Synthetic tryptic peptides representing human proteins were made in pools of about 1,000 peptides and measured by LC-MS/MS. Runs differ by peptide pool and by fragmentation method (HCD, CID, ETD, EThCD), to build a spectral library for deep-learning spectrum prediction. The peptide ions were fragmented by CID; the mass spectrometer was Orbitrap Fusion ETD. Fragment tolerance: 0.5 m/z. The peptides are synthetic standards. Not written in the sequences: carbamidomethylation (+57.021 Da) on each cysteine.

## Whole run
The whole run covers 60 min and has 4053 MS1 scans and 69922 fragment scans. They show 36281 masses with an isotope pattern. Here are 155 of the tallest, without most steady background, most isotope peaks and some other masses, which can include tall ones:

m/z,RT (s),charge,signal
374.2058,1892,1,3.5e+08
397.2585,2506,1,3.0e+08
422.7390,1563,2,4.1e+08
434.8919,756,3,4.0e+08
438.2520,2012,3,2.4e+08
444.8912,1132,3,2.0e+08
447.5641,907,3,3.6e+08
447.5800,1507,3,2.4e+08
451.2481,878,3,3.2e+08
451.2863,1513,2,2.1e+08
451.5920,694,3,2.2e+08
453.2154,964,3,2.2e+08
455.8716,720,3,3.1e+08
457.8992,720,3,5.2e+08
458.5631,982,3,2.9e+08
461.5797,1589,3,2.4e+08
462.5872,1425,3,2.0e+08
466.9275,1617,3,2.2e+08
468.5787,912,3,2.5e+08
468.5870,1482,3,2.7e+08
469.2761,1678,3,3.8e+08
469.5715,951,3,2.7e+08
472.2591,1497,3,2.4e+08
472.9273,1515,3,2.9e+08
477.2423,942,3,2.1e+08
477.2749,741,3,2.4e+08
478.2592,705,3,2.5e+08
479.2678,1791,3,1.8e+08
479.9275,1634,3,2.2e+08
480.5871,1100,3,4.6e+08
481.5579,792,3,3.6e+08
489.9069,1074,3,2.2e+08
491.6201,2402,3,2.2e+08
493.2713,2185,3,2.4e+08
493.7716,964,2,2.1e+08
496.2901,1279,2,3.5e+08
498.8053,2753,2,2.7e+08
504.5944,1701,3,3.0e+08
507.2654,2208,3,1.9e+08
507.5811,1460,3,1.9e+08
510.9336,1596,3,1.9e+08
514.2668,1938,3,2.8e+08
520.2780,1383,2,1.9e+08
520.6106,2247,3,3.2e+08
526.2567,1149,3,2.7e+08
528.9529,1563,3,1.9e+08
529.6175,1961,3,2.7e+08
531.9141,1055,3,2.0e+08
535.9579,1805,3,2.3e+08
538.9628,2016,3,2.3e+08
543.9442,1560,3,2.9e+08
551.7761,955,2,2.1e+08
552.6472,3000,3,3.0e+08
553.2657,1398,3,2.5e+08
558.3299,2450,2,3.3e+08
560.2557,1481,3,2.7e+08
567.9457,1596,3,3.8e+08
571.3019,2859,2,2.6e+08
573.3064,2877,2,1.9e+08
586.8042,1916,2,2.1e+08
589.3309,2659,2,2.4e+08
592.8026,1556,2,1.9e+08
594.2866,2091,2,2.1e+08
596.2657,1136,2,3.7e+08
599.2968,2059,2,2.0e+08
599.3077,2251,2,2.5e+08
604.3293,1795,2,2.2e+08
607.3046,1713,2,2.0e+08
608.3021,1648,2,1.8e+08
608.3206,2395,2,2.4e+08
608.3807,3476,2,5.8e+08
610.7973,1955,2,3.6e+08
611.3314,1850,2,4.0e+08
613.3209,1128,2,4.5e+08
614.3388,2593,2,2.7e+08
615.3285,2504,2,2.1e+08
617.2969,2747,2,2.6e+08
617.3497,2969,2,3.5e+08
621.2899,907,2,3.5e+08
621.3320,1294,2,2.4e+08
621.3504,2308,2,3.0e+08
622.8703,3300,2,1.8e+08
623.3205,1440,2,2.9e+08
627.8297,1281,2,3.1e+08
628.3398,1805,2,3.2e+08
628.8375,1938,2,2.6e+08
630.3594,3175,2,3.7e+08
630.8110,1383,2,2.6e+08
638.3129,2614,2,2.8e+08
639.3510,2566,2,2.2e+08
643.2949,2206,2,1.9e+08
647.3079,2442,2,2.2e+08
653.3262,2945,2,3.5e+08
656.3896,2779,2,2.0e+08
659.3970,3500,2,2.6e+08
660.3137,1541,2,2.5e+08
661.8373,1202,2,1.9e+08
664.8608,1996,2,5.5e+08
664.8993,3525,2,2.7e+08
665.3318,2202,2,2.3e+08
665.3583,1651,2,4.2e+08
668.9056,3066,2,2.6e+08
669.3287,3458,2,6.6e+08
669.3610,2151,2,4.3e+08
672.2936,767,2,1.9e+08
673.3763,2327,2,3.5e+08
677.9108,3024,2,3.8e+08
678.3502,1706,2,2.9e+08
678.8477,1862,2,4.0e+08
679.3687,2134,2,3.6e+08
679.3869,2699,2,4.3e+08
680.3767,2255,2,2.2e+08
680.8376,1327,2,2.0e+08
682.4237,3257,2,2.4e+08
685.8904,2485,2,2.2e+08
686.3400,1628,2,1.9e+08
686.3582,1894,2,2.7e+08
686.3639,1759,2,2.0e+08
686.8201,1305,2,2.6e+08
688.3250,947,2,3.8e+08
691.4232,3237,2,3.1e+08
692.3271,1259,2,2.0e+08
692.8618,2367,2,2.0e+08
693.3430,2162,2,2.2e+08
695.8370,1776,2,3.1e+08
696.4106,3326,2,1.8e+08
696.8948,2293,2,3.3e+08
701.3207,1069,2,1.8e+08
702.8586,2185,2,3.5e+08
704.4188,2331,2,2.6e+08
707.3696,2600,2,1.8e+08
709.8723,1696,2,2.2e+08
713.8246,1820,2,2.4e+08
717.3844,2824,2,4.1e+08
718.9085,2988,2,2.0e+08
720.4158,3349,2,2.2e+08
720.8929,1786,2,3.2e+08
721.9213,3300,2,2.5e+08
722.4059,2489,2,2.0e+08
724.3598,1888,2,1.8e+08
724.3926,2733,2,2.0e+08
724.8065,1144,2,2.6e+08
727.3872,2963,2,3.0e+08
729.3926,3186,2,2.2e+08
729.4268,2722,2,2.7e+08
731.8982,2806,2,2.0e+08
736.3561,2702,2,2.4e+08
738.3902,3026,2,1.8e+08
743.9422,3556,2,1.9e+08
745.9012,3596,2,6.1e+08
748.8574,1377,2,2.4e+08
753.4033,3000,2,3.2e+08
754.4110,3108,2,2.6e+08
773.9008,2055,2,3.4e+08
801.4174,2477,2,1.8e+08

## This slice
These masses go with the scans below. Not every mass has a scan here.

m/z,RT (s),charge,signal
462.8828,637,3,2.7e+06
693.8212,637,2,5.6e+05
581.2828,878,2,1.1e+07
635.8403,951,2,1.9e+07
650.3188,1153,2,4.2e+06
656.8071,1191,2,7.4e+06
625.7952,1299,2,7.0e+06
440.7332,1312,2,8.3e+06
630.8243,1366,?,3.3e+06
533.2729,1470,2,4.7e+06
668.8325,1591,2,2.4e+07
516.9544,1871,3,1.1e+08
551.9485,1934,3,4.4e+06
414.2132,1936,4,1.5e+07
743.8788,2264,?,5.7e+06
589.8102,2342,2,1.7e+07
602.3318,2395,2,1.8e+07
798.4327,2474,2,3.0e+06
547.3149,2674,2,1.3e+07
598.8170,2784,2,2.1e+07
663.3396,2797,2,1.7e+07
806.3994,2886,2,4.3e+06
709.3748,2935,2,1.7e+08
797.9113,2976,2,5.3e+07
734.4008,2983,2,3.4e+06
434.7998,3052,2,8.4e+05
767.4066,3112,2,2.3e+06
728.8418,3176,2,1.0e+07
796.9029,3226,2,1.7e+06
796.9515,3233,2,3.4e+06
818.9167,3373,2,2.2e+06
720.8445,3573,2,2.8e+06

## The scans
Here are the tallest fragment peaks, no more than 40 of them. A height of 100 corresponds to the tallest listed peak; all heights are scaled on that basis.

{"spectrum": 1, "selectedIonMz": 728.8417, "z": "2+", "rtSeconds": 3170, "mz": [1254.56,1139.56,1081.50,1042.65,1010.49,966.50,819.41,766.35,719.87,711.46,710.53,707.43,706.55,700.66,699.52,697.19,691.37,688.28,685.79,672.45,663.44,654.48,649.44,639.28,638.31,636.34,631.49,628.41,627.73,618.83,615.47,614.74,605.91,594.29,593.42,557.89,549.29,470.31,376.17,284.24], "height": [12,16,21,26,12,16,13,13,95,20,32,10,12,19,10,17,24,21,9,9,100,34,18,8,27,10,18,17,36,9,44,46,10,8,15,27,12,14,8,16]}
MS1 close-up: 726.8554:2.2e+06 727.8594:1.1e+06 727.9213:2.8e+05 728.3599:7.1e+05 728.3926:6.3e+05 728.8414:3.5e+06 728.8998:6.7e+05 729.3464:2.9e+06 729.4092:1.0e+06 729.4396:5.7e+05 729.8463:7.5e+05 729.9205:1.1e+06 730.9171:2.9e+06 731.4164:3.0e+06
Assignment: DLFDM[Oxidation]KPFEDAL (99%)
Assignments: b(3) at 376.17 | y(5) at 594.29 | y(10)(2+) at 614.74 | b(10)(2+) at 627.73 | b(5) at 638.31 | b(5)+i at 639.28 | b(11)-18(2+) at 654.48 | b(11)(2+) at 663.44 | y(6) at 691.37 | precursor-18(2+) at 719.87 | b(6) at 766.35 | y(7) at 819.41 | y(8) at 966.50 | b(8) at 1010.49 | y(9) at 1081.50 | b(9) at 1139.56 | b(10) at 1254.56

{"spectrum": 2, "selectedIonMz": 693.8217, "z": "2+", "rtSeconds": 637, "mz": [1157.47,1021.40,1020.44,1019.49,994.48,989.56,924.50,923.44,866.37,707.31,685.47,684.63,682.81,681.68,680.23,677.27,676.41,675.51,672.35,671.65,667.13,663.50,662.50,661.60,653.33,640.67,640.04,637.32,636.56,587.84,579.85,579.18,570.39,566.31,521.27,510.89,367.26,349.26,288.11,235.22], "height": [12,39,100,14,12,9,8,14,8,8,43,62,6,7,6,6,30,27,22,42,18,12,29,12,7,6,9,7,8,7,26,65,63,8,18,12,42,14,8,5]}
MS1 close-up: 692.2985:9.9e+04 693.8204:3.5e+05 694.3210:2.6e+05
Assignment: TQHPTDAN[Deamidated]ATSSR (98%)
Assignments: y(3) or b(3)-18 at 349.26 | b(3) at 367.26 | y(10)(2+) or b(10)-18(2+) at 510.89 | y(5) at 521.27 | y(11)-18(2+) at 570.39 | y(11)(2+) at 579.18 | b(6) at 680.23 | precursor-18(2+) at 684.63 | y(7) at 707.31 | b(8) at 866.37 | y(9) at 923.44 | y(9)+i at 924.50 | y(10) at 1020.44 | y(10)+i at 1021.40 | y(11) at 1157.47

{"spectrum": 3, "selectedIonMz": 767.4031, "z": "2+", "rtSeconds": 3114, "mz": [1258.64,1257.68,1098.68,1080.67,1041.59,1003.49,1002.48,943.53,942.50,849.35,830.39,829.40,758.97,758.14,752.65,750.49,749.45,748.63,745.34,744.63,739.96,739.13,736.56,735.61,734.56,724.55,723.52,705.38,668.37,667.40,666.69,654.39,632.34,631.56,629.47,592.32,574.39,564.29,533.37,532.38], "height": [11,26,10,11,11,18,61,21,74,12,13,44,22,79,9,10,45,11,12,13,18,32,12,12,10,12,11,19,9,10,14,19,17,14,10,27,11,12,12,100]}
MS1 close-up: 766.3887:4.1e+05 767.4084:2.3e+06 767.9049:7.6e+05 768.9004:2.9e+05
Assignment: YITDVID[Dehydrated]AEPFIR (25%); alternatively YITDVIDAE[Dehydrated]PFIR (15%)
Assignments under the best match: y(4) at 532.38 | y(4)+i at 533.37 | a(5) at 564.29 | b(5)-18 at 574.39 | b(5) at 592.32 | y(11)(2+) at 629.47 | b(6) at 705.38 | precursor-18(2+) at 758.14 | y(7) at 829.40 | y(7)+i at 830.39 | y(8) at 942.50 | y(8)+i at 943.53 | b(9) at 1002.48 | b(9)+i at 1003.49 | y(9) at 1041.59 | y(11) at 1257.68 | y(11)+i at 1258.64

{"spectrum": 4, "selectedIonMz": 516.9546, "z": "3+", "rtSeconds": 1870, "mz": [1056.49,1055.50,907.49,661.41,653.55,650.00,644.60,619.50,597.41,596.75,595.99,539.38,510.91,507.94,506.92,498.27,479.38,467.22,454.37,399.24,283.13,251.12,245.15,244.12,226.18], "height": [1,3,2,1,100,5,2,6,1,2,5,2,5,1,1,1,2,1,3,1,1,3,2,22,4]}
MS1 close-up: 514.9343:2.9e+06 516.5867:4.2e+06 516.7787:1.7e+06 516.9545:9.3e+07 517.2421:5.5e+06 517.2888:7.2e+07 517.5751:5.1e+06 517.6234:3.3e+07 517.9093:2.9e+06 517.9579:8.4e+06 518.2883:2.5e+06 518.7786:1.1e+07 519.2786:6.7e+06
Assignment: IHEEREILGLDPK (99%)
Assignments: y(2)-18 at 226.18 | y(2) at 244.12 | b(2) at 251.12 | b(9)(2+) at 539.38 | b(10)(2+) at 595.99 | y(11)(2+) at 650.00 | b(11)(2+) at 653.55 | b(7) at 907.49

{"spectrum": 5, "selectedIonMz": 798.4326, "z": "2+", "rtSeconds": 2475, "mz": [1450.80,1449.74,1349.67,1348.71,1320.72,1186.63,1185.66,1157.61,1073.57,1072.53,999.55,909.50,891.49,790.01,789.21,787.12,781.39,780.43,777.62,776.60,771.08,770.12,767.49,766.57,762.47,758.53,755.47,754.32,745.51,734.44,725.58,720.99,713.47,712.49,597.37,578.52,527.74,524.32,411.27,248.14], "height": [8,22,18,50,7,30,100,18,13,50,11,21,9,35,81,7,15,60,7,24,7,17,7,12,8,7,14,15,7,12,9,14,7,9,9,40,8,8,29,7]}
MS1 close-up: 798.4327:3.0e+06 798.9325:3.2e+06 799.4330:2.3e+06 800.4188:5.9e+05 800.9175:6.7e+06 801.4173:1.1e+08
Assignment: [Acetyl]-LIGDRPNTYIYTK (90%)
Assignments: y(2) at 248.14 | y(3) at 411.27 | y(4) at 524.32 | b(9)-18(2+) at 527.74 | y(9)(2+) at 578.52 | b(5) at 597.37 | y(12)(2+) at 720.99 | b(12)(2+) at 725.58 | a(7) at 780.43 | precursor-18(2+) at 789.21 | b(8)-18 at 891.49 | b(8) at 909.50 | y(8) at 999.55 | b(9) at 1072.53 | b(9)+i at 1073.57 | a(10) at 1157.61 | b(10) at 1185.66 | b(10)+i at 1186.63 | a(11) at 1320.72 | b(11) at 1348.71 | b(11)+i at 1349.67 | b(12) at 1449.74 | b(12)+i at 1450.80

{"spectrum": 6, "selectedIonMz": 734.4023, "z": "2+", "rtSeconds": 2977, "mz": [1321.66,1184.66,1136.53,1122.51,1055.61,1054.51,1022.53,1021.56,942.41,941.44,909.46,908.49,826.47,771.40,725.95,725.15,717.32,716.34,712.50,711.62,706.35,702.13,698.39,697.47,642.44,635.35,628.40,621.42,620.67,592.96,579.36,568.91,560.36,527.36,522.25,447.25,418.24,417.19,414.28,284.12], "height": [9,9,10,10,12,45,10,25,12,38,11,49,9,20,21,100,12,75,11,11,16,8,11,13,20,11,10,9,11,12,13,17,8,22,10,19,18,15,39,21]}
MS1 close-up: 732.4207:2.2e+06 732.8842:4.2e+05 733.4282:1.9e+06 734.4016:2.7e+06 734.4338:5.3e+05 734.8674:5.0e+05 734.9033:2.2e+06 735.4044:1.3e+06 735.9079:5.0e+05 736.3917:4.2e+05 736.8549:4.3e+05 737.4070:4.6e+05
Assignment: [Acetyl]-GLAYLHEDIPGLK (85%)
Assignments: b(3) at 284.12 | y(4) at 414.28 | b(4) at 447.25 | y(5) at 527.36 | b(5) at 560.36 | y(10)(2+) at 592.96 | y(11)(2+) at 628.40 | y(6) at 642.44 | b(6) at 697.47 | precursor-18(2+) at 725.15 | y(7) at 771.40 | b(7) at 826.47 | y(8) at 908.49 | y(8)+i at 909.46 | b(8) at 941.44 | b(8)+i at 942.41 | y(9) at 1021.56 | y(9)+i at 1022.53 | b(9) at 1054.51 | b(9)+i at 1055.61 | y(10) at 1184.66 | b(12) at 1321.66

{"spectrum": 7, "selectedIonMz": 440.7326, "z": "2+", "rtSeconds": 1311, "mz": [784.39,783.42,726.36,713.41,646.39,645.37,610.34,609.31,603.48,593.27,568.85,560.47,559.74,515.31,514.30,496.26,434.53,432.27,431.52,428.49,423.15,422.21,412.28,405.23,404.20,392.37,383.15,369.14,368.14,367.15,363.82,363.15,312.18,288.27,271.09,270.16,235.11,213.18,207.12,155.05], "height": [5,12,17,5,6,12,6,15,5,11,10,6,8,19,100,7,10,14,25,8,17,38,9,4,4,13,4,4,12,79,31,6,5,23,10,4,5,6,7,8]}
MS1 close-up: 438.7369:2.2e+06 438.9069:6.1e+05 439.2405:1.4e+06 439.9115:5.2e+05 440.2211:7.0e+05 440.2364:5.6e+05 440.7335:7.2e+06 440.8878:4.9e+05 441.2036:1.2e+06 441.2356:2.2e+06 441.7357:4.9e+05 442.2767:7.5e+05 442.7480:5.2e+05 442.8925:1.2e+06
Assignment: PGPDPELR (95%)
Assignments: b(2) at 155.05 | b(3)-17 at 235.11 | y(2)-18 at 270.16 | y(2)-17 at 271.09 | y(2) at 288.27 | y(6)(2+) at 363.82 | b(4) at 367.15 | b(4)+i at 368.14 | y(7)-18(2+) at 383.15 | y(7)(2+) at 392.37 | y(4)-18 at 496.26 | y(4) at 514.30 | y(4)+i at 515.31 | b(6) at 593.27 | y(6) at 726.36 | y(7) at 783.42 | y(7)+i at 784.39

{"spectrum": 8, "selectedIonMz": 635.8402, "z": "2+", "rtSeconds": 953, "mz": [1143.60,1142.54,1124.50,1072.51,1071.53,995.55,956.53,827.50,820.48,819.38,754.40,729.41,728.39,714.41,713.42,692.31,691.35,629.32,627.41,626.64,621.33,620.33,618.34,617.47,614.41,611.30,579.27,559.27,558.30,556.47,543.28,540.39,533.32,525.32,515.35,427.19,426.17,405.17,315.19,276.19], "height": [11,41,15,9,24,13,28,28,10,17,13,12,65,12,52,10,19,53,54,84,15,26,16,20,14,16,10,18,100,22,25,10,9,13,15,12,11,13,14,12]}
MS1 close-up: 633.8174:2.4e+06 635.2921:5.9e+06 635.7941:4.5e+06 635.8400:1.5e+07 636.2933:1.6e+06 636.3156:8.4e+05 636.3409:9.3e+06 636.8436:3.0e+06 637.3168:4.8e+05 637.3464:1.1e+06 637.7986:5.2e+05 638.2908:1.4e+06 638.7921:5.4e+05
Assignment: KADEVVAPGQEK (99%)
Assignments: y(2) at 276.19 | b(3) at 315.19 | b(4)-18 at 426.17 | b(4)-17 at 427.19 | a(5) at 515.35 | b(5)-18 at 525.32 | b(5) at 543.28 | y(5) at 558.30 | y(5)+i at 559.27 | y(6)-18 at 611.30 | precursor-18(2+) at 626.64 | y(6) at 629.32 | b(7) at 713.42 | b(7)+i at 714.41 | y(7) at 728.39 | y(7)+i at 729.41 | y(8) at 827.50 | y(9) at 956.53 | b(10) at 995.55 | y(10) at 1071.53 | y(10)+i at 1072.51 | b(11) at 1124.50 | y(11) at 1142.54 | y(11)+i at 1143.60

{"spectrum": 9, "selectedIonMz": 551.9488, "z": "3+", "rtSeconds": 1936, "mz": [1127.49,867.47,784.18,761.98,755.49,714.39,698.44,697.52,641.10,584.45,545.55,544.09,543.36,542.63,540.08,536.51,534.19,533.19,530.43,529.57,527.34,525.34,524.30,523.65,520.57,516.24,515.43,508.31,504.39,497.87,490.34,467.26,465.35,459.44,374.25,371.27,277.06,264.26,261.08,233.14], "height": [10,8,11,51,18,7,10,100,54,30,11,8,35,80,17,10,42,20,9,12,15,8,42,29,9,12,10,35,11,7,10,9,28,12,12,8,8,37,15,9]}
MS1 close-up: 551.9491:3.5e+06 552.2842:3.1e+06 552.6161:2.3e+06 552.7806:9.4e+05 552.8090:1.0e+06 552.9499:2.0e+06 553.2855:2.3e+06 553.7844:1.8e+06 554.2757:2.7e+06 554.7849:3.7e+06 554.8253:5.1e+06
Assignment: MELLCHEVDPVRR (99%)
Assignments: a(2) at 233.14 | b(2) at 261.08 | y(4)(2+) at 264.26 | y(6)(2+) at 371.27 | b(3) at 374.25 | y(11)(3+) at 465.35 | b(8)-18(2+) at 497.87 | y(8)(2+) at 504.39 | y(12)(3+) at 508.31 | y(4) at 527.34 | y(9)(2+) at 584.45 | y(10)(2+) at 641.10 | y(11)(2+) at 697.52 | y(12)(2+) at 761.98 | b(6) at 784.18 | b(9) at 1127.49

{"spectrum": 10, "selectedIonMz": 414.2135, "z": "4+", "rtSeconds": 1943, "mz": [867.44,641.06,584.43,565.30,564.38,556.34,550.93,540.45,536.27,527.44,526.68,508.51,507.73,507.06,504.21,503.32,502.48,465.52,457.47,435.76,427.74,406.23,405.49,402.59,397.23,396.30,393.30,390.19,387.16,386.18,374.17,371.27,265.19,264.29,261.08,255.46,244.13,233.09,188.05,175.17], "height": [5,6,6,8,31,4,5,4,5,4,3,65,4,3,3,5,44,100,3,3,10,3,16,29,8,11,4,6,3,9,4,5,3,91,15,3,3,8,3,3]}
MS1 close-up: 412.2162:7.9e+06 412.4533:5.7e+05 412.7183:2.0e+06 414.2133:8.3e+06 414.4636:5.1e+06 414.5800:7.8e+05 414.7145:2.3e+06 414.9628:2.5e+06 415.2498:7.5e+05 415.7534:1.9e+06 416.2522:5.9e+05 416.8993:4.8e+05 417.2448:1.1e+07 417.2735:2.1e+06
Same neutral mass as scan 9, in a different charge state and at about the same time. Recurring here: scan 9's b(3), y(4), y(4)(2+), y(6)(2+), y(9)(2+), y(10)(2+), y(11)(3+) and y(12)(3+).
Assignment: MELLCHEVDPVRR (99%)
Assignments: y(1) at 175.17 | a(2) at 233.09 | b(2) at 261.08 | y(4)(2+) at 264.29 | y(6)(2+) at 371.27 | b(3) at 374.17 | y(10)(3+) at 427.74 | y(7)(2+) at 435.76 | b(7)(2+) at 457.47 | y(11)(3+) at 465.52 | y(12)-18(3+) at 502.48 | y(12)(3+) at 508.51 | y(4) at 527.44 | b(9)(2+) at 564.38 | y(9)(2+) at 584.43 | y(10)(2+) at 641.06

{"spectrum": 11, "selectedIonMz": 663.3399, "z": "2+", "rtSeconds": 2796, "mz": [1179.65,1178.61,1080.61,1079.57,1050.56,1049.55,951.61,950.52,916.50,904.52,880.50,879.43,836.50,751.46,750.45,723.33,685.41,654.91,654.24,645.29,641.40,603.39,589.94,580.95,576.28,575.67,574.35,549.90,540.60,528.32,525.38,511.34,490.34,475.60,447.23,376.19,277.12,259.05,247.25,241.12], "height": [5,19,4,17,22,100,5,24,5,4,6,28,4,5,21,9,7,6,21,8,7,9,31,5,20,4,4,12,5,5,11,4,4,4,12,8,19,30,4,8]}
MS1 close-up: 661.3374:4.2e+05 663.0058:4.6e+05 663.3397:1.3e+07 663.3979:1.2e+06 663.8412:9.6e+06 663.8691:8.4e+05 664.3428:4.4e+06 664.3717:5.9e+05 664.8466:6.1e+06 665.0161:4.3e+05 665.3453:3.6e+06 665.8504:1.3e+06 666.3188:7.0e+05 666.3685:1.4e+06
Assignment: FVDKLFEAVEE (99%)
Assignments: b(2) at 247.25 | y(2)-18 at 259.05 | y(2) at 277.12 | y(3) at 376.19 | y(4) at 447.23 | b(4) at 490.34 | b(9)(2+) at 525.38 | y(5) at 576.28 | y(10)(2+) or b(10)(2+) at 589.94 | b(5) at 603.39 | precursor-18(2+) at 654.24 | y(6) at 723.33 | b(6) at 750.45 | b(6)+i at 751.46 | y(7) at 836.50 | b(7) at 879.43 | b(7)+i at 880.50 | b(8) at 950.52 | b(8)+i at 951.61 | b(9) at 1049.55 | b(9)+i at 1050.56 | y(9) at 1079.57 | y(9)+i at 1080.61 | y(10) or b(10) at 1178.61

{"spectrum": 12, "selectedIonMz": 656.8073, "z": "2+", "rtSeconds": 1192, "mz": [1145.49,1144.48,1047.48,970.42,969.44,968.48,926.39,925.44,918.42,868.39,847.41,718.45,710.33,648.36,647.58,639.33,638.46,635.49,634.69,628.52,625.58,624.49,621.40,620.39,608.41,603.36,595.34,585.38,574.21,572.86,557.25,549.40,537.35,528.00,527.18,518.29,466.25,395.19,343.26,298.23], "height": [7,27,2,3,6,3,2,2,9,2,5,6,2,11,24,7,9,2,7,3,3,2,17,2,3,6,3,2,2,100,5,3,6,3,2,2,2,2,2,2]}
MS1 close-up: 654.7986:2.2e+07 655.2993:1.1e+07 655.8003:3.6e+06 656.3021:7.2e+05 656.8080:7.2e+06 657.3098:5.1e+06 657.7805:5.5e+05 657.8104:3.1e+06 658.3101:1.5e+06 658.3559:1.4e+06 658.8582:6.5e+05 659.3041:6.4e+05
Assignment: PAPEAEDEEVAR (99%)
Assignments: b(4) at 395.19 | b(5) at 466.25 | y(10)(2+) at 572.86 | y(5)-18 at 585.38 | b(6) at 595.34 | y(5) at 603.36 | y(11)(2+) at 608.41 | precursor-18(2+) at 647.58 | b(7) at 710.33 | y(6) at 718.45 | y(7) at 847.41 | y(8) at 918.42 | b(9) at 968.48 | y(10) at 1144.48 | y(10)+i at 1145.49

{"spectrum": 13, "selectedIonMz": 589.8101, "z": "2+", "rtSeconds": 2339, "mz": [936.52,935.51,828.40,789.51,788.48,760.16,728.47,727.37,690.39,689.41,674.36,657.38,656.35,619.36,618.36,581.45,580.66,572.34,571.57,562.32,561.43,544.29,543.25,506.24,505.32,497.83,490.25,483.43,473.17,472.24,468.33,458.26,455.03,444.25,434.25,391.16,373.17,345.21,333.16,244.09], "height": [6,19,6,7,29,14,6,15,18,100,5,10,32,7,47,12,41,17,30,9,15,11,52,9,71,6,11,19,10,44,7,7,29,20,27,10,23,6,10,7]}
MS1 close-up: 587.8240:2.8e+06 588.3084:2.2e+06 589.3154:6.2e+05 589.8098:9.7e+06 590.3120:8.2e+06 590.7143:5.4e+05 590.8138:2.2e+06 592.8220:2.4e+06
Assignment: ENFVALATGEK (99%)
Assignments: b(2) at 244.09 | y(3) at 333.16 | y(7)(2+) at 345.21 | b(3)-18 at 373.17 | b(3) at 391.16 | y(4) at 434.25 | y(9)(2+) at 468.33 | b(4)-18 at 472.24 | b(4) at 490.25 | y(5) at 505.32 | y(5)+i at 506.24 | b(5)-18 at 543.25 | b(5) at 561.43 | precursor-18(2+) at 580.66 | y(6) at 618.36 | y(6)+i at 619.36 | b(6)-18 at 656.35 | b(6) at 674.36 | y(7) at 689.41 | y(7)+i at 690.39 | b(7)-18 at 727.37 | y(8) at 788.48 | y(8)+i at 789.51 | b(8)-18 at 828.40 | y(9) at 935.51 | y(9)+i at 936.52

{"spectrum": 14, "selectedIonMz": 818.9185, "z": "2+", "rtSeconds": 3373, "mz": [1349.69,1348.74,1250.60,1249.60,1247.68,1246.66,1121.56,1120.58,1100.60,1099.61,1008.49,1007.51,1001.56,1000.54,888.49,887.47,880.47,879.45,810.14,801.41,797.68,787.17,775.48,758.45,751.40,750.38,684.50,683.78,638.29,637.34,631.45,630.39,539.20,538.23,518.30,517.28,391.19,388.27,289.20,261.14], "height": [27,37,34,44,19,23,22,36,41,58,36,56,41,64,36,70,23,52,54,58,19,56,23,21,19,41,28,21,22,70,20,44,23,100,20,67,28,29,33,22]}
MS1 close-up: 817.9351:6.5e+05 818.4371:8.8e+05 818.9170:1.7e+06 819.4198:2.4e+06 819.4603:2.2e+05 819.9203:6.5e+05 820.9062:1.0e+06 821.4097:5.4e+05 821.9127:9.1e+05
Assignment: [Delta:H(2)C(2)]-VYVELQELVM[Oxidation]DEK (90%)
Assignments: a(2) at 261.14 | b(2) at 289.20 | b(3) at 388.27 | y(3) at 391.19 | b(4) at 517.28 | b(4)+i at 518.30 | y(4) at 538.23 | y(4)+i at 539.20 | b(5) at 630.39 | b(5)+i at 631.45 | y(5) at 637.34 | y(5)+i at 638.29 | y(6) at 750.38 | y(6)+i at 751.40 | b(6) at 758.45 | precursor-18(2+) at 810.14 | y(7) at 879.45 | y(7)+i at 880.47 | b(7) at 887.47 | b(7)+i at 888.49 | b(8) at 1000.54 | b(8)+i at 1001.56 | y(8) at 1007.51 | y(8)+i at 1008.49 | b(9) at 1099.61 | b(9)+i at 1100.60 | y(9) at 1120.58 | y(9)+i at 1121.56 | b(10) at 1246.66 | b(10)+i at 1247.68 | y(10) at 1249.60 | y(10)+i at 1250.60 | y(11) at 1348.74 | y(11)+i at 1349.69

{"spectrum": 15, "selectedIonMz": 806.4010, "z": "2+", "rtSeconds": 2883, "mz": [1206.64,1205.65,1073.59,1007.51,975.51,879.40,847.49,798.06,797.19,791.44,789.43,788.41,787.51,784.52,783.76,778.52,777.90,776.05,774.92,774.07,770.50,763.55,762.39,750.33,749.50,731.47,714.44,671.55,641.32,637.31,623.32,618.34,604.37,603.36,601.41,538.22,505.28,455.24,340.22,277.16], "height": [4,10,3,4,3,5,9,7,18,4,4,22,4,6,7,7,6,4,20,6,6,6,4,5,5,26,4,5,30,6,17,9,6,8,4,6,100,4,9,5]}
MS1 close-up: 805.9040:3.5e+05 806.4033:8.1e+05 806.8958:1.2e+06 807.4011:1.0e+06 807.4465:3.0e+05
Against scan 14, the neutral mass is about 25.04 Da lighter. Recurring here: scan 14's y(4), y(5) and y(7). Moved by the same mass: that scan's b(8) to 975.51.
Assignment: VYVELQ[Deamidated]ELVM[Oxidation]DEK (55%); alternatively VYVELQELVM[Oxidation]DEK with an M+1 precursor (20%)
Assignments under the best match: y(4) at 538.22 | y(5) at 637.31 | precursor-18(2+) at 797.19 | y(7) at 879.40 | b(8) at 975.51

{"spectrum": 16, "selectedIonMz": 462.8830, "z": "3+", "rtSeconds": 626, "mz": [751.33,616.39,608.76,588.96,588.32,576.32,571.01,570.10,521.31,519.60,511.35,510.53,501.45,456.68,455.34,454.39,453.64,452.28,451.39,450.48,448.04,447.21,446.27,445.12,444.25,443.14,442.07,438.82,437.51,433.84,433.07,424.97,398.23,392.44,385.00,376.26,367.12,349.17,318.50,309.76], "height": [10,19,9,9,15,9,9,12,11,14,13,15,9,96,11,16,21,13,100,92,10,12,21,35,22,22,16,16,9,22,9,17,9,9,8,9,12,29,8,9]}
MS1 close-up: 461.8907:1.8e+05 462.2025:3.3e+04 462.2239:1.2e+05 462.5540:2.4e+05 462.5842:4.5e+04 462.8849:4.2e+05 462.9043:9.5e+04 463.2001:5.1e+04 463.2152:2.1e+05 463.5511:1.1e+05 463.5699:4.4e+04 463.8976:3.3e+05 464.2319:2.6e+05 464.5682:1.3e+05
Assignment: TQHPTDAN[Deamidated]ATSSR (65%)
Assignments: y(3) at 349.17 | b(3) at 367.12 | b(7)(2+) at 376.26 | b(8)(2+) at 433.84 | y(4) at 450.48 | y(5) at 521.31 | b(7) at 751.33

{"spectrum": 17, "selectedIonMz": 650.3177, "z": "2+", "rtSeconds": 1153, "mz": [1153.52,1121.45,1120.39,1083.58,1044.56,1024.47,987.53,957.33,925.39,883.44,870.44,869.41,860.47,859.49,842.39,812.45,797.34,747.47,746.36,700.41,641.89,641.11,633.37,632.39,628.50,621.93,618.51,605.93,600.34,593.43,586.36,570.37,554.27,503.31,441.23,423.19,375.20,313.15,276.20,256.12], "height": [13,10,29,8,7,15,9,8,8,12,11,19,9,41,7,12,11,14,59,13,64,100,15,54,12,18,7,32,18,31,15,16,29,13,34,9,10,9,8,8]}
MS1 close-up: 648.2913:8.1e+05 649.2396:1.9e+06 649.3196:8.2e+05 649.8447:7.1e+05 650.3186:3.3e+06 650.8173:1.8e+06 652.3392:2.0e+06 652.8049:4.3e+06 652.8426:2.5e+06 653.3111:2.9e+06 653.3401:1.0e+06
Assignment: no peptide assigned

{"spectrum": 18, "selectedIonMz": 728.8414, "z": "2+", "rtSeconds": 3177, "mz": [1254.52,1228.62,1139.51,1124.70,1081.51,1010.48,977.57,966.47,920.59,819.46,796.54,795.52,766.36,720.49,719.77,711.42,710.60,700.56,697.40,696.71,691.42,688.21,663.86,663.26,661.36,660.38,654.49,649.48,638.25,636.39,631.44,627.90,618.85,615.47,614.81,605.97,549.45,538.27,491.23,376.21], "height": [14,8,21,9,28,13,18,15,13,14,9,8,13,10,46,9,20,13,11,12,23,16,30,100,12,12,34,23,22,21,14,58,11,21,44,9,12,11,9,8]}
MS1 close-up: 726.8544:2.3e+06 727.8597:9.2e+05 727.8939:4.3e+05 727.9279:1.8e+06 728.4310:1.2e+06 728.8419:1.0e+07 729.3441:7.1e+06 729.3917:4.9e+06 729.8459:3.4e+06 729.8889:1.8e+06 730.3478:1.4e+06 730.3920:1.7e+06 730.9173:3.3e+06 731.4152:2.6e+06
The same precursor as scan 1 and at about the same time. Shared peaks include that scan's b(10), b(10)(2+), b(11)(2+), y(6), y(7), y(8), y(9) and y(10)(2+).
Assignment: DLFDM[Oxidation]KPFEDAL (99%)
Assignments: b(3) at 376.21 | b(4) at 491.23 | y(10)-18(2+) at 605.97 | y(10)(2+) at 614.81 | b(10)(2+) at 627.90 | b(5) at 638.25 | b(11)-18(2+) at 654.49 | b(11)(2+) at 663.26 | y(6) at 691.42 | precursor-18(2+) at 719.77 | b(6) at 766.36 | y(7) at 819.46 | y(8) at 966.47 | b(8) at 1010.48 | y(9) at 1081.51 | b(9) at 1139.51 | y(10) at 1228.62 | b(10) at 1254.52

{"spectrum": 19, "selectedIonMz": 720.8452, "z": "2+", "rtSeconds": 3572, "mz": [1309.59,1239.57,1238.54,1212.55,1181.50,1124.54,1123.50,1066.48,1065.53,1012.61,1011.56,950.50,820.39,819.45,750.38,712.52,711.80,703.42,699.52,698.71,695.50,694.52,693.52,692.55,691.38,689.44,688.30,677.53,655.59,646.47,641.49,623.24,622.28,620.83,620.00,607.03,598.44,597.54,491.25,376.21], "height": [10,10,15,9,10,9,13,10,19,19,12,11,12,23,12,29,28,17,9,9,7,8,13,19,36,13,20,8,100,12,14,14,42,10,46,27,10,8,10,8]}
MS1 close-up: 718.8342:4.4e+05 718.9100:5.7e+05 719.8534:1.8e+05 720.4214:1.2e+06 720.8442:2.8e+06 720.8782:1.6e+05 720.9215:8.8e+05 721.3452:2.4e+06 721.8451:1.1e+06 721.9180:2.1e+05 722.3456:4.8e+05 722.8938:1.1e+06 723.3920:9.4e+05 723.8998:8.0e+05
Compared with scan 18, this peptide measures about 15.99 Da lighter. Recurring here: scan 18's b(3), b(4), y(6) and y(7). Moved by the same mass, divided by the ion's charge: that scan's b(5) to 622.28, b(6) to 750.38, b(9) to 1123.50, b(10) to 1238.54, b(10)(2+) to 620.00.
Assignment: DLFDMKPFEDAL (99%)
Assignments: b(3) at 376.21 | b(4) at 491.25 | y(10)(2+) at 607.03 | b(10)(2+) at 620.00 | b(5) at 622.28 | b(5)+i at 623.24 | b(11)(2+) at 655.59 | y(6) at 691.38 | y(6)+i at 692.55 | precursor-18(2+) at 711.80 | b(6) at 750.38 | y(7) at 819.45 | y(7)+i at 820.39 | y(8) at 950.50 | y(9) at 1065.53 | y(9)+i at 1066.48 | b(9) at 1123.50 | b(9)+i at 1124.54 | y(10) at 1212.55 | b(10) at 1238.54 | b(10)+i at 1239.57 | b(11) at 1309.59

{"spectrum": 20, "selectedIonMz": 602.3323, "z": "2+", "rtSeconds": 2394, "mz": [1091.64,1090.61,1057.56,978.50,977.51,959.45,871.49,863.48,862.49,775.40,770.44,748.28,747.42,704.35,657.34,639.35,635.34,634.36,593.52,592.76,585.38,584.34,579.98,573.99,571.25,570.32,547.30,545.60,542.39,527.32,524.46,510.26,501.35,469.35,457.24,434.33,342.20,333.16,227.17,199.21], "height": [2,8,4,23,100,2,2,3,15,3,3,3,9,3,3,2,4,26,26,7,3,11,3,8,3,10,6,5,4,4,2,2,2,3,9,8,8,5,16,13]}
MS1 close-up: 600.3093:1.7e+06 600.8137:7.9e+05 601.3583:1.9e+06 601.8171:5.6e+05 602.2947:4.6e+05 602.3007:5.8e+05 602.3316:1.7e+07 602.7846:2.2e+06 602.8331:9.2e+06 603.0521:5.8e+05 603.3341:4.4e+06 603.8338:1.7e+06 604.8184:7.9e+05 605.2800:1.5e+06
Assignment: ILDDLSLTGEK (99%)
Assignments: a(2) at 199.21 | b(2) at 227.17 | y(3) at 333.16 | b(3) at 342.20 | y(4) at 434.33 | b(4) at 457.24 | a(5) at 542.39 | y(5) at 547.30 | b(5) at 570.32 | b(5)+i at 571.25 | precursor-18(2+) at 593.52 | y(6) at 634.36 | y(6)+i at 635.34 | b(6)-18 at 639.35 | b(6) at 657.34 | y(7) at 747.42 | y(7)+i at 748.28 | b(7) at 770.44 | y(8) at 862.49 | y(8)+i at 863.48 | b(8) at 871.49 | y(9)-18 at 959.45 | y(9) at 977.51 | y(9)+i at 978.50 | b(10) at 1057.56 | y(10) at 1090.61 | y(10)+i at 1091.64

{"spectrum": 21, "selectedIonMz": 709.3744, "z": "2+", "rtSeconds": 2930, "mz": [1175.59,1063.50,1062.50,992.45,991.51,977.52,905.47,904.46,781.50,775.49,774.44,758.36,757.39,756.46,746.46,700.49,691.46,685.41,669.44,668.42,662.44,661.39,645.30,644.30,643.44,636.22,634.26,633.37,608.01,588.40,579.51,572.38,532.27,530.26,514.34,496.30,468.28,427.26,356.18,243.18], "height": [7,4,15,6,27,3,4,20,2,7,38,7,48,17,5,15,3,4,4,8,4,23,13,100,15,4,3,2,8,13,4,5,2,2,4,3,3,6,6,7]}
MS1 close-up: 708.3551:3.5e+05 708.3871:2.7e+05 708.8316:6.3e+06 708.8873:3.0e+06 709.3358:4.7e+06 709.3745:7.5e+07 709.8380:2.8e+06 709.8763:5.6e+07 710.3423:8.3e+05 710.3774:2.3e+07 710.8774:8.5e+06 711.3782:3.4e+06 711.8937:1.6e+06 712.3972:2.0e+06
Assignment: LEIASFLPEDAGR (99%)
Assignments: b(2) at 243.18 | b(3) at 356.18 | b(4) at 427.26 | b(5)-18 at 496.30 | b(5) at 514.34 | y(5)-17 at 530.26 | y(11)(2+) at 588.40 | a(6) at 633.37 | b(6)-18 at 643.44 | y(6) at 644.30 | y(6)+i at 645.30 | b(6) at 661.39 | b(6)+i at 662.44 | precursor-18(2+) at 700.49 | a(7) at 746.46 | b(7)-18 at 756.46 | y(7) at 757.39 | y(7)+i at 758.36 | b(7) at 774.44 | b(7)+i at 775.49 | y(8) at 904.46 | y(8)+i at 905.47 | y(9) at 991.51 | y(9)+i at 992.45 | y(10) at 1062.50 | y(10)+i at 1063.50 | y(11) at 1175.59

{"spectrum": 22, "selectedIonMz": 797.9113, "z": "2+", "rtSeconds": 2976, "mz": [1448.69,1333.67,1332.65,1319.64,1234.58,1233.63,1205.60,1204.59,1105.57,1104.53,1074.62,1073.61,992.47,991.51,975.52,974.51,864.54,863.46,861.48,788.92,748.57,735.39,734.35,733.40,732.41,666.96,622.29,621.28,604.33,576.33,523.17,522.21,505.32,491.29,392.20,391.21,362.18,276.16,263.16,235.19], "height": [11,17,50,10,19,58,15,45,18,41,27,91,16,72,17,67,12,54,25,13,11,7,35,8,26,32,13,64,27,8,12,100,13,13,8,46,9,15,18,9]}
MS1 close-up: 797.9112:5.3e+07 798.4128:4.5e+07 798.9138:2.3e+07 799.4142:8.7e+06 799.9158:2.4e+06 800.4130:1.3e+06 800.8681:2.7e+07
Assignment: VYVELQELVMDEK (99%)
Assignments: a(2) at 235.19 | b(2) at 263.16 | y(2) at 276.16 | b(3) at 362.18 | y(3) at 391.21 | y(3)+i at 392.20 | b(4) at 491.29 | y(4) at 522.21 | y(4)+i at 523.17 | a(5) at 576.33 | b(5) at 604.33 | y(5) at 621.28 | y(5)+i at 622.29 | y(11)(2+) at 666.96 | b(6) at 732.41 | b(6)+i at 733.40 | y(6) at 734.35 | y(6)+i at 735.39 | y(12)(2+) at 748.57 | precursor-18(2+) at 788.92 | b(7) at 861.48 | y(7) at 863.46 | y(7)+i at 864.54 | b(8) at 974.51 | b(8)+i at 975.52 | y(8) at 991.51 | y(8)+i at 992.47 | b(9) at 1073.61 | b(9)+i at 1074.62 | y(9) at 1104.53 | y(9)+i at 1105.57 | b(10) at 1204.59 | b(10)+i at 1205.60 | y(10) at 1233.63 | y(10)+i at 1234.58 | b(11) at 1319.64 | y(11) at 1332.65 | y(11)+i at 1333.67 | b(12) at 1448.69

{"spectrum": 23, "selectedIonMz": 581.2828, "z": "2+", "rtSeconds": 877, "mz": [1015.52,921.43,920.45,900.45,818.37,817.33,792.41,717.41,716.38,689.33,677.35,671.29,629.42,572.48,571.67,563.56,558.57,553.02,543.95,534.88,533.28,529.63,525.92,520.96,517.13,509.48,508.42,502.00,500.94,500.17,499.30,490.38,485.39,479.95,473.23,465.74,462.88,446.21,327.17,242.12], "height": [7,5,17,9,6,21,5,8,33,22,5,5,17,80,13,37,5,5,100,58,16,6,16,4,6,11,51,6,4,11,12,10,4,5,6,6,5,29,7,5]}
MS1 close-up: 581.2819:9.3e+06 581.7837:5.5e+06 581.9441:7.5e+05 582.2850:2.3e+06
Assignment: GSSLQRSPSDAG (99%)
Assignments: b(4)-18 at 327.17 | y(5) at 446.21 | y(9)(2+) at 465.74 | b(5) at 473.23 | b(10)-18(2+) at 499.30 | b(10)(2+) at 508.42 | y(6) at 533.28 | b(11)-18(2+) at 534.88 | b(11)(2+) or y(11)-18(2+) at 543.95 | y(11)(2+) at 553.02 | precursor-18(2+) at 572.48 | b(6) at 629.42 | y(7)-18 at 671.29 | y(7) at 689.33 | b(7) at 716.38 | b(7)+i at 717.41 | y(8) at 817.33 | y(8)+i at 818.37 | b(9) at 900.45 | b(10) at 1015.52

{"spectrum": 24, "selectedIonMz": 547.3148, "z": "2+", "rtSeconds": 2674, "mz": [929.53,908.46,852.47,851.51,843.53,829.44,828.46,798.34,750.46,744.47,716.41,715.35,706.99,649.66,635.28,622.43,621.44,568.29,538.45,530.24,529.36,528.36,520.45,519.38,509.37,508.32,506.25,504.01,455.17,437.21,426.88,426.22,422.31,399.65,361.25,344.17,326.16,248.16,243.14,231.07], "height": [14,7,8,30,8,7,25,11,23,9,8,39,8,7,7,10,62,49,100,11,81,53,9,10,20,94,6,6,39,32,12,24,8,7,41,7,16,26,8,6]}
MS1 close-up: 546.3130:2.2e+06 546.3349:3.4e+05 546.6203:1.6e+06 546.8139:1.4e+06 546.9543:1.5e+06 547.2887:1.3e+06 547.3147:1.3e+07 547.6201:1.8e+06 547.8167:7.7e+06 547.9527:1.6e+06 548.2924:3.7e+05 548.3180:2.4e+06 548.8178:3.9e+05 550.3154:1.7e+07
Assignment: ELTELFITK (99%)
Assignments: y(2)-17 at 231.07 | b(2) at 243.14 | y(2) at 248.16 | b(3)-18 at 326.16 | b(3) at 344.17 | y(3) at 361.25 | y(7)(2+) at 426.22 | b(4)-18 at 455.17 | y(4) at 508.32 | y(4)+i at 509.37 | precursor-18(2+) at 538.45 | b(5)-18 at 568.29 | y(5) at 621.44 | y(5)+i at 622.43 | b(6)-18 at 715.35 | y(6) at 750.46 | b(7)-18 at 828.46 | b(7)-18+i at 829.44 | y(7) at 851.51 | y(7)+i at 852.47 | b(8)-18 at 929.53

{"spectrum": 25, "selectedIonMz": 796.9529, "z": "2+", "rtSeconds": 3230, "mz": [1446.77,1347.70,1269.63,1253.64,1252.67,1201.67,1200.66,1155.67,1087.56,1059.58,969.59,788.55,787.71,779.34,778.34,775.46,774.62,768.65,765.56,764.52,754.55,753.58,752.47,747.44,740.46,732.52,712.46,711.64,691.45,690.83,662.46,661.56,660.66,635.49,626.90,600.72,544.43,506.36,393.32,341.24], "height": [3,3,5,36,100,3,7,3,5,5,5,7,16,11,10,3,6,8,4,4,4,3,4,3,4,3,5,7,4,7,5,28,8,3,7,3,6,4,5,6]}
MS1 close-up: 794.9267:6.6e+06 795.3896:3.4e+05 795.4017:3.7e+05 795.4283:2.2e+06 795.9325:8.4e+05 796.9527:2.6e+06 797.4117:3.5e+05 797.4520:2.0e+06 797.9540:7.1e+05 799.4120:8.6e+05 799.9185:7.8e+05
Assignment: [Acetyl]-GLKPWTQYAIFVK (85%)
Assignments: b(3) at 341.24 | y(3) at 393.32 | y(4) at 506.36 | y(10)(2+) at 626.90 | y(11)(2+) at 690.83 | y(6) at 740.46 | y(12)(2+) at 747.44 | precursor-18(2+) at 787.71 | y(8) at 969.59 | a(9) at 1059.58 | b(9) at 1087.56 | y(9) at 1155.67 | b(10) at 1200.66 | b(10)+i at 1201.67 | y(10) at 1252.67 | y(10)+i at 1253.64 | b(11) at 1347.70 | b(12) at 1446.77

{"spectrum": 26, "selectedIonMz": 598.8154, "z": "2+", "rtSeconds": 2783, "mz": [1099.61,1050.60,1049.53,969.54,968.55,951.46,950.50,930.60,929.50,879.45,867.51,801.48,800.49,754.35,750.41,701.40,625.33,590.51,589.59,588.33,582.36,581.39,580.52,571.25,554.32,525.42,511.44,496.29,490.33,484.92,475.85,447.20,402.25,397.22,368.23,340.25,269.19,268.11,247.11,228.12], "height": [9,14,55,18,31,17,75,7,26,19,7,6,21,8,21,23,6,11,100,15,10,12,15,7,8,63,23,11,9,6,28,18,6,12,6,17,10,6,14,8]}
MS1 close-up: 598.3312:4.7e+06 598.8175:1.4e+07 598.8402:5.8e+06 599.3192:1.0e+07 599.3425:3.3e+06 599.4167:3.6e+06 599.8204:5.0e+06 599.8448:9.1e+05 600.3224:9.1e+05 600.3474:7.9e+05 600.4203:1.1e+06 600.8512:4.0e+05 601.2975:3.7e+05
Relative to scan 11, this peptide measures about 129.05 Da lighter. The peaks in common include that scan's b(4), b(6) and b(7). Moved by the same mass: scan 11's y(5) to 447.20 (y(4) here), y(9) to 950.50 (y(8) here).
Assignment: FVDKLFEAVE (95%)
Assignments: y(2) or b(2) at 247.11 | y(4) at 447.20 | y(8)(2+) or b(8)(2+) at 475.85 | b(4) at 490.33 | y(9)(2+) or b(9)(2+) at 525.42 | precursor-18(2+) at 589.59 | b(6) at 750.41 | b(7) at 879.45 | y(8) at 950.50 | y(8)+i at 951.46 | y(9) at 1049.53 | y(9)+i at 1050.60

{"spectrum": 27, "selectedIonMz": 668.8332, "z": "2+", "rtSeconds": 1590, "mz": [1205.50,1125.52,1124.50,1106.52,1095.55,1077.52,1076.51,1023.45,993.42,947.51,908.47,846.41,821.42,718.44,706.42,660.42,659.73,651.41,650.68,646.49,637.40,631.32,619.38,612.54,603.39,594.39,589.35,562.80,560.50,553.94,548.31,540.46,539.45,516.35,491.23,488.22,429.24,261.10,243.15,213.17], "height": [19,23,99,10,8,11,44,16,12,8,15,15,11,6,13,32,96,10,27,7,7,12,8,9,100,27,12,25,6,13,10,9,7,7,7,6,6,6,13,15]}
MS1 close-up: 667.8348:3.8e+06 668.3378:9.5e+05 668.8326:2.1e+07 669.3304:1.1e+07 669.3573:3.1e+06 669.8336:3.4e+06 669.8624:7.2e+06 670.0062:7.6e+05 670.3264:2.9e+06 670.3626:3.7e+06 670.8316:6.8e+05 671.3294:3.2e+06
Assignment: IVTDSDSKTEEL (99%)
Assignments: b(2) at 213.17 | y(2)-18 at 243.15 | y(2) at 261.10 | b(4) at 429.24 | a(5) at 488.22 | y(4) at 491.23 | b(5) at 516.35 | y(10)-18(2+) at 553.94 | y(10)(2+) at 562.80 | b(11)(2+) or y(11)-18(2+) at 603.39 | y(11)(2+) at 612.54 | y(5) at 619.38 | b(6) at 631.32 | precursor-18(2+) at 659.73 | y(6) at 706.42 | b(7) at 718.44 | y(7) at 821.42 | b(8) at 846.41 | y(8) at 908.47 | b(9) at 947.51 | y(9) at 1023.45 | b(10) at 1076.51 | b(10)+i at 1077.52 | y(10)-18 at 1106.52 | y(10) at 1124.50 | y(10)+i at 1125.52 | b(11) at 1205.50

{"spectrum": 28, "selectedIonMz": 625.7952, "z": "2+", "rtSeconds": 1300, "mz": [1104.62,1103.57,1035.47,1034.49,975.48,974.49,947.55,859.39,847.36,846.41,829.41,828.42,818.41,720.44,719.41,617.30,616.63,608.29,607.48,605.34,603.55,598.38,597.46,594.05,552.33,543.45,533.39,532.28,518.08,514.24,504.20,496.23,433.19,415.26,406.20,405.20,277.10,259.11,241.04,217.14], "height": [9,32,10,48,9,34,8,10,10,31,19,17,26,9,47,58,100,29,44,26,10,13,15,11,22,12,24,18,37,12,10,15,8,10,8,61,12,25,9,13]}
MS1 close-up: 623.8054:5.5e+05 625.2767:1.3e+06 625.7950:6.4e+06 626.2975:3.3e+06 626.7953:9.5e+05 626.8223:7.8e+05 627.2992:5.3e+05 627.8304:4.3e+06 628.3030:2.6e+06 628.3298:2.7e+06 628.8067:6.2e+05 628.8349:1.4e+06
Assignment: SESEVNSLKEE (99%)
Assignments: b(2) at 217.14 | y(2)-18 at 259.11 | y(2) at 277.10 | y(3) at 405.20 | y(3)+i at 406.20 | b(4)-18 at 415.26 | b(4) at 433.19 | b(5)-18 at 514.24 | y(9)(2+) at 518.08 | b(5) at 532.28 | b(10)(2+) at 552.33 | y(5) at 605.34 | precursor-18(2+) at 616.63 | y(6) at 719.41 | y(6)+i at 720.44 | y(7) at 818.41 | b(8)-18 at 828.42 | b(8)-17 at 829.41 | b(8) at 846.41 | b(8)+i at 847.36 | y(8) at 947.55 | b(9) at 974.49 | b(9)+i at 975.48 | y(9) at 1034.49 | y(9)+i at 1035.47 | b(10) at 1103.57 | b(10)+i at 1104.62

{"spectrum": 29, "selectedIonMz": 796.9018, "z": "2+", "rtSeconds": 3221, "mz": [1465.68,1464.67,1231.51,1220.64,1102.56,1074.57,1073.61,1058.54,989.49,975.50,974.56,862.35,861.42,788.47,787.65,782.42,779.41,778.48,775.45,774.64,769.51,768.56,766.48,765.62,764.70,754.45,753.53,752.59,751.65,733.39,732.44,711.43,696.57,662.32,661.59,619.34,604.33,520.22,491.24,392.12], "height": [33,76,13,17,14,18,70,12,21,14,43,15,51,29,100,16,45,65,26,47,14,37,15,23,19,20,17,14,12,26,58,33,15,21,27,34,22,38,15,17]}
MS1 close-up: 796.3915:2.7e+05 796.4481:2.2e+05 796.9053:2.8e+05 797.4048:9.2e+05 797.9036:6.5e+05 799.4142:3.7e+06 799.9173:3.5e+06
Relative to scan 22, the neutral mass is about 2.02 Da lighter. Shared peaks include scan 22's b(4), b(5), b(8) and b(9).
Assignment: VYVELQELVM[Oxidation]D[Dehydrated]EK (55%); alternatively VYVELQELVM[Oxidation]DE[Dehydrated]K (30%)
Assignments under the best match: b(4) at 491.24 | y(4) at 520.22 | b(5) at 604.33 | y(5) at 619.34 | y(6) or b(6) at 732.44 | precursor-18(2+) at 787.65 | y(7) at 861.42 | y(7)+i at 862.35 | b(8) at 974.56 | b(8)+i at 975.50 | y(8) at 989.49 | b(9) at 1073.61 | b(9)+i at 1074.57 | y(9) at 1102.56 | b(10) at 1220.64 | y(10) at 1231.51

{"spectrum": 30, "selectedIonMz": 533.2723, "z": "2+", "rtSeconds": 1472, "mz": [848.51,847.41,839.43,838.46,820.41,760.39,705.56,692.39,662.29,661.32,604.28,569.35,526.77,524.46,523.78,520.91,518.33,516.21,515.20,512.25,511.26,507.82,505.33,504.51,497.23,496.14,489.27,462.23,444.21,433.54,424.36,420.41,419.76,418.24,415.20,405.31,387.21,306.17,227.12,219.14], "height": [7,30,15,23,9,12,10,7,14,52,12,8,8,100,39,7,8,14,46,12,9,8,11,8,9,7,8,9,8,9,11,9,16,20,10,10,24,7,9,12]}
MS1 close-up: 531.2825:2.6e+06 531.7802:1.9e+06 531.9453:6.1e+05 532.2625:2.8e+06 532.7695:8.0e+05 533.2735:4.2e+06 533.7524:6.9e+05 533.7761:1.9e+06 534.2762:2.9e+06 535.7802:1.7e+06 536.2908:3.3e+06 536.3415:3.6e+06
Assignment: FASVGADGSVR (99%)
Assignments: b(2) at 219.14 | b(3) at 306.17 | b(4)-18 at 387.21 | b(4) at 405.31 | y(4) at 418.24 | y(9)(2+) at 424.36 | b(5)-18 at 444.21 | b(5) at 462.23 | b(6)-18 at 515.20 | precursor-18(2+) at 524.46 | y(6) at 604.28 | y(7) at 661.32 | y(7)+i at 662.29 | y(8) at 760.39 | y(9) at 847.41 | y(9)+i at 848.51

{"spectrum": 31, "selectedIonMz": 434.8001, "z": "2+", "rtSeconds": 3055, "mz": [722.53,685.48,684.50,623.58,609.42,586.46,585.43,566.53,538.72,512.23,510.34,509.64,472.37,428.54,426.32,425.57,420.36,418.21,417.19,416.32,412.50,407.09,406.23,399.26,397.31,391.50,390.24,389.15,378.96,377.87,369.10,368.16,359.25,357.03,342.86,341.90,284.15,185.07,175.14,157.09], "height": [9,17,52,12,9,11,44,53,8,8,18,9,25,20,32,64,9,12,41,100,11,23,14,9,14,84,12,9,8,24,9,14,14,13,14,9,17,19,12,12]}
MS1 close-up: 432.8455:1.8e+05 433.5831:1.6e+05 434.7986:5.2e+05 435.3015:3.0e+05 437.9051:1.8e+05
Assignment: SPVLLVIK (99%)
Assignments: a(2) at 157.09 | b(2) at 185.07 | b(3) at 284.15 | y(6)(2+) at 342.86 | y(3) at 359.25 | y(7)(2+) at 391.50 | b(4) at 397.31 | precursor-18(2+) at 425.57 | y(4) at 472.37 | b(5) at 510.34 | y(5) at 585.43 | y(5)+i at 586.46 | b(6) at 609.42 | y(6) at 684.50 | y(6)+i at 685.48 | b(7) at 722.53

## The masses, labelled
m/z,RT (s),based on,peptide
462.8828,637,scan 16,TQHPTDAN[Deamidated]ATSSR (uncertain)
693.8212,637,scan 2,TQHPTDAN[Deamidated]ATSSR
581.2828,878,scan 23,GSSLQRSPSDAG
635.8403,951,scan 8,KADEVVAPGQEK
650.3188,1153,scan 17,no label
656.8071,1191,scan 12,PAPEAEDEEVAR
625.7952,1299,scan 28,SESEVNSLKEE
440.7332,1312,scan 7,PGPDPELR
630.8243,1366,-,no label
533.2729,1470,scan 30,FASVGADGSVR
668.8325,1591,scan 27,IVTDSDSKTEEL
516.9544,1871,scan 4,IHEEREILGLDPK
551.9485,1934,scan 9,MELLCHEVDPVRR
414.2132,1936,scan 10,MELLCHEVDPVRR
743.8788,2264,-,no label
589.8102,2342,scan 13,ENFVALATGEK
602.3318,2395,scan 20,ILDDLSLTGEK
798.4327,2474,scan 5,[Acetyl]-LIGDRPNTYIYTK
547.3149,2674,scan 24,ELTELFITK
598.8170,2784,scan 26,FVDKLFEAVE
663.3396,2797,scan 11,FVDKLFEAVEE
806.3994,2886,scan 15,VYVELQ[Deamidated]ELVM[Oxidation]DEK (uncertain)
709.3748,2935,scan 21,LEIASFLPEDAGR
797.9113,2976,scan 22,VYVELQELVMDEK
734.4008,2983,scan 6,[Acetyl]-GLAYLHEDIPGLK
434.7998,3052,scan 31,SPVLLVIK
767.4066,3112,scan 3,YITDVID[Dehydrated]AEPFIR (only a guess)
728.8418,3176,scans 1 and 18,DLFDM[Oxidation]KPFEDAL
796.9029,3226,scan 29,VYVELQELVM[Oxidation]D[Dehydrated]EK (site uncertain)
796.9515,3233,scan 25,[Acetyl]-GLKPWTQYAIFVK
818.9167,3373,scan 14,[Delta:H(2)C(2)]-VYVELQELVM[Oxidation]DEK
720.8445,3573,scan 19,DLFDMKPFEDAL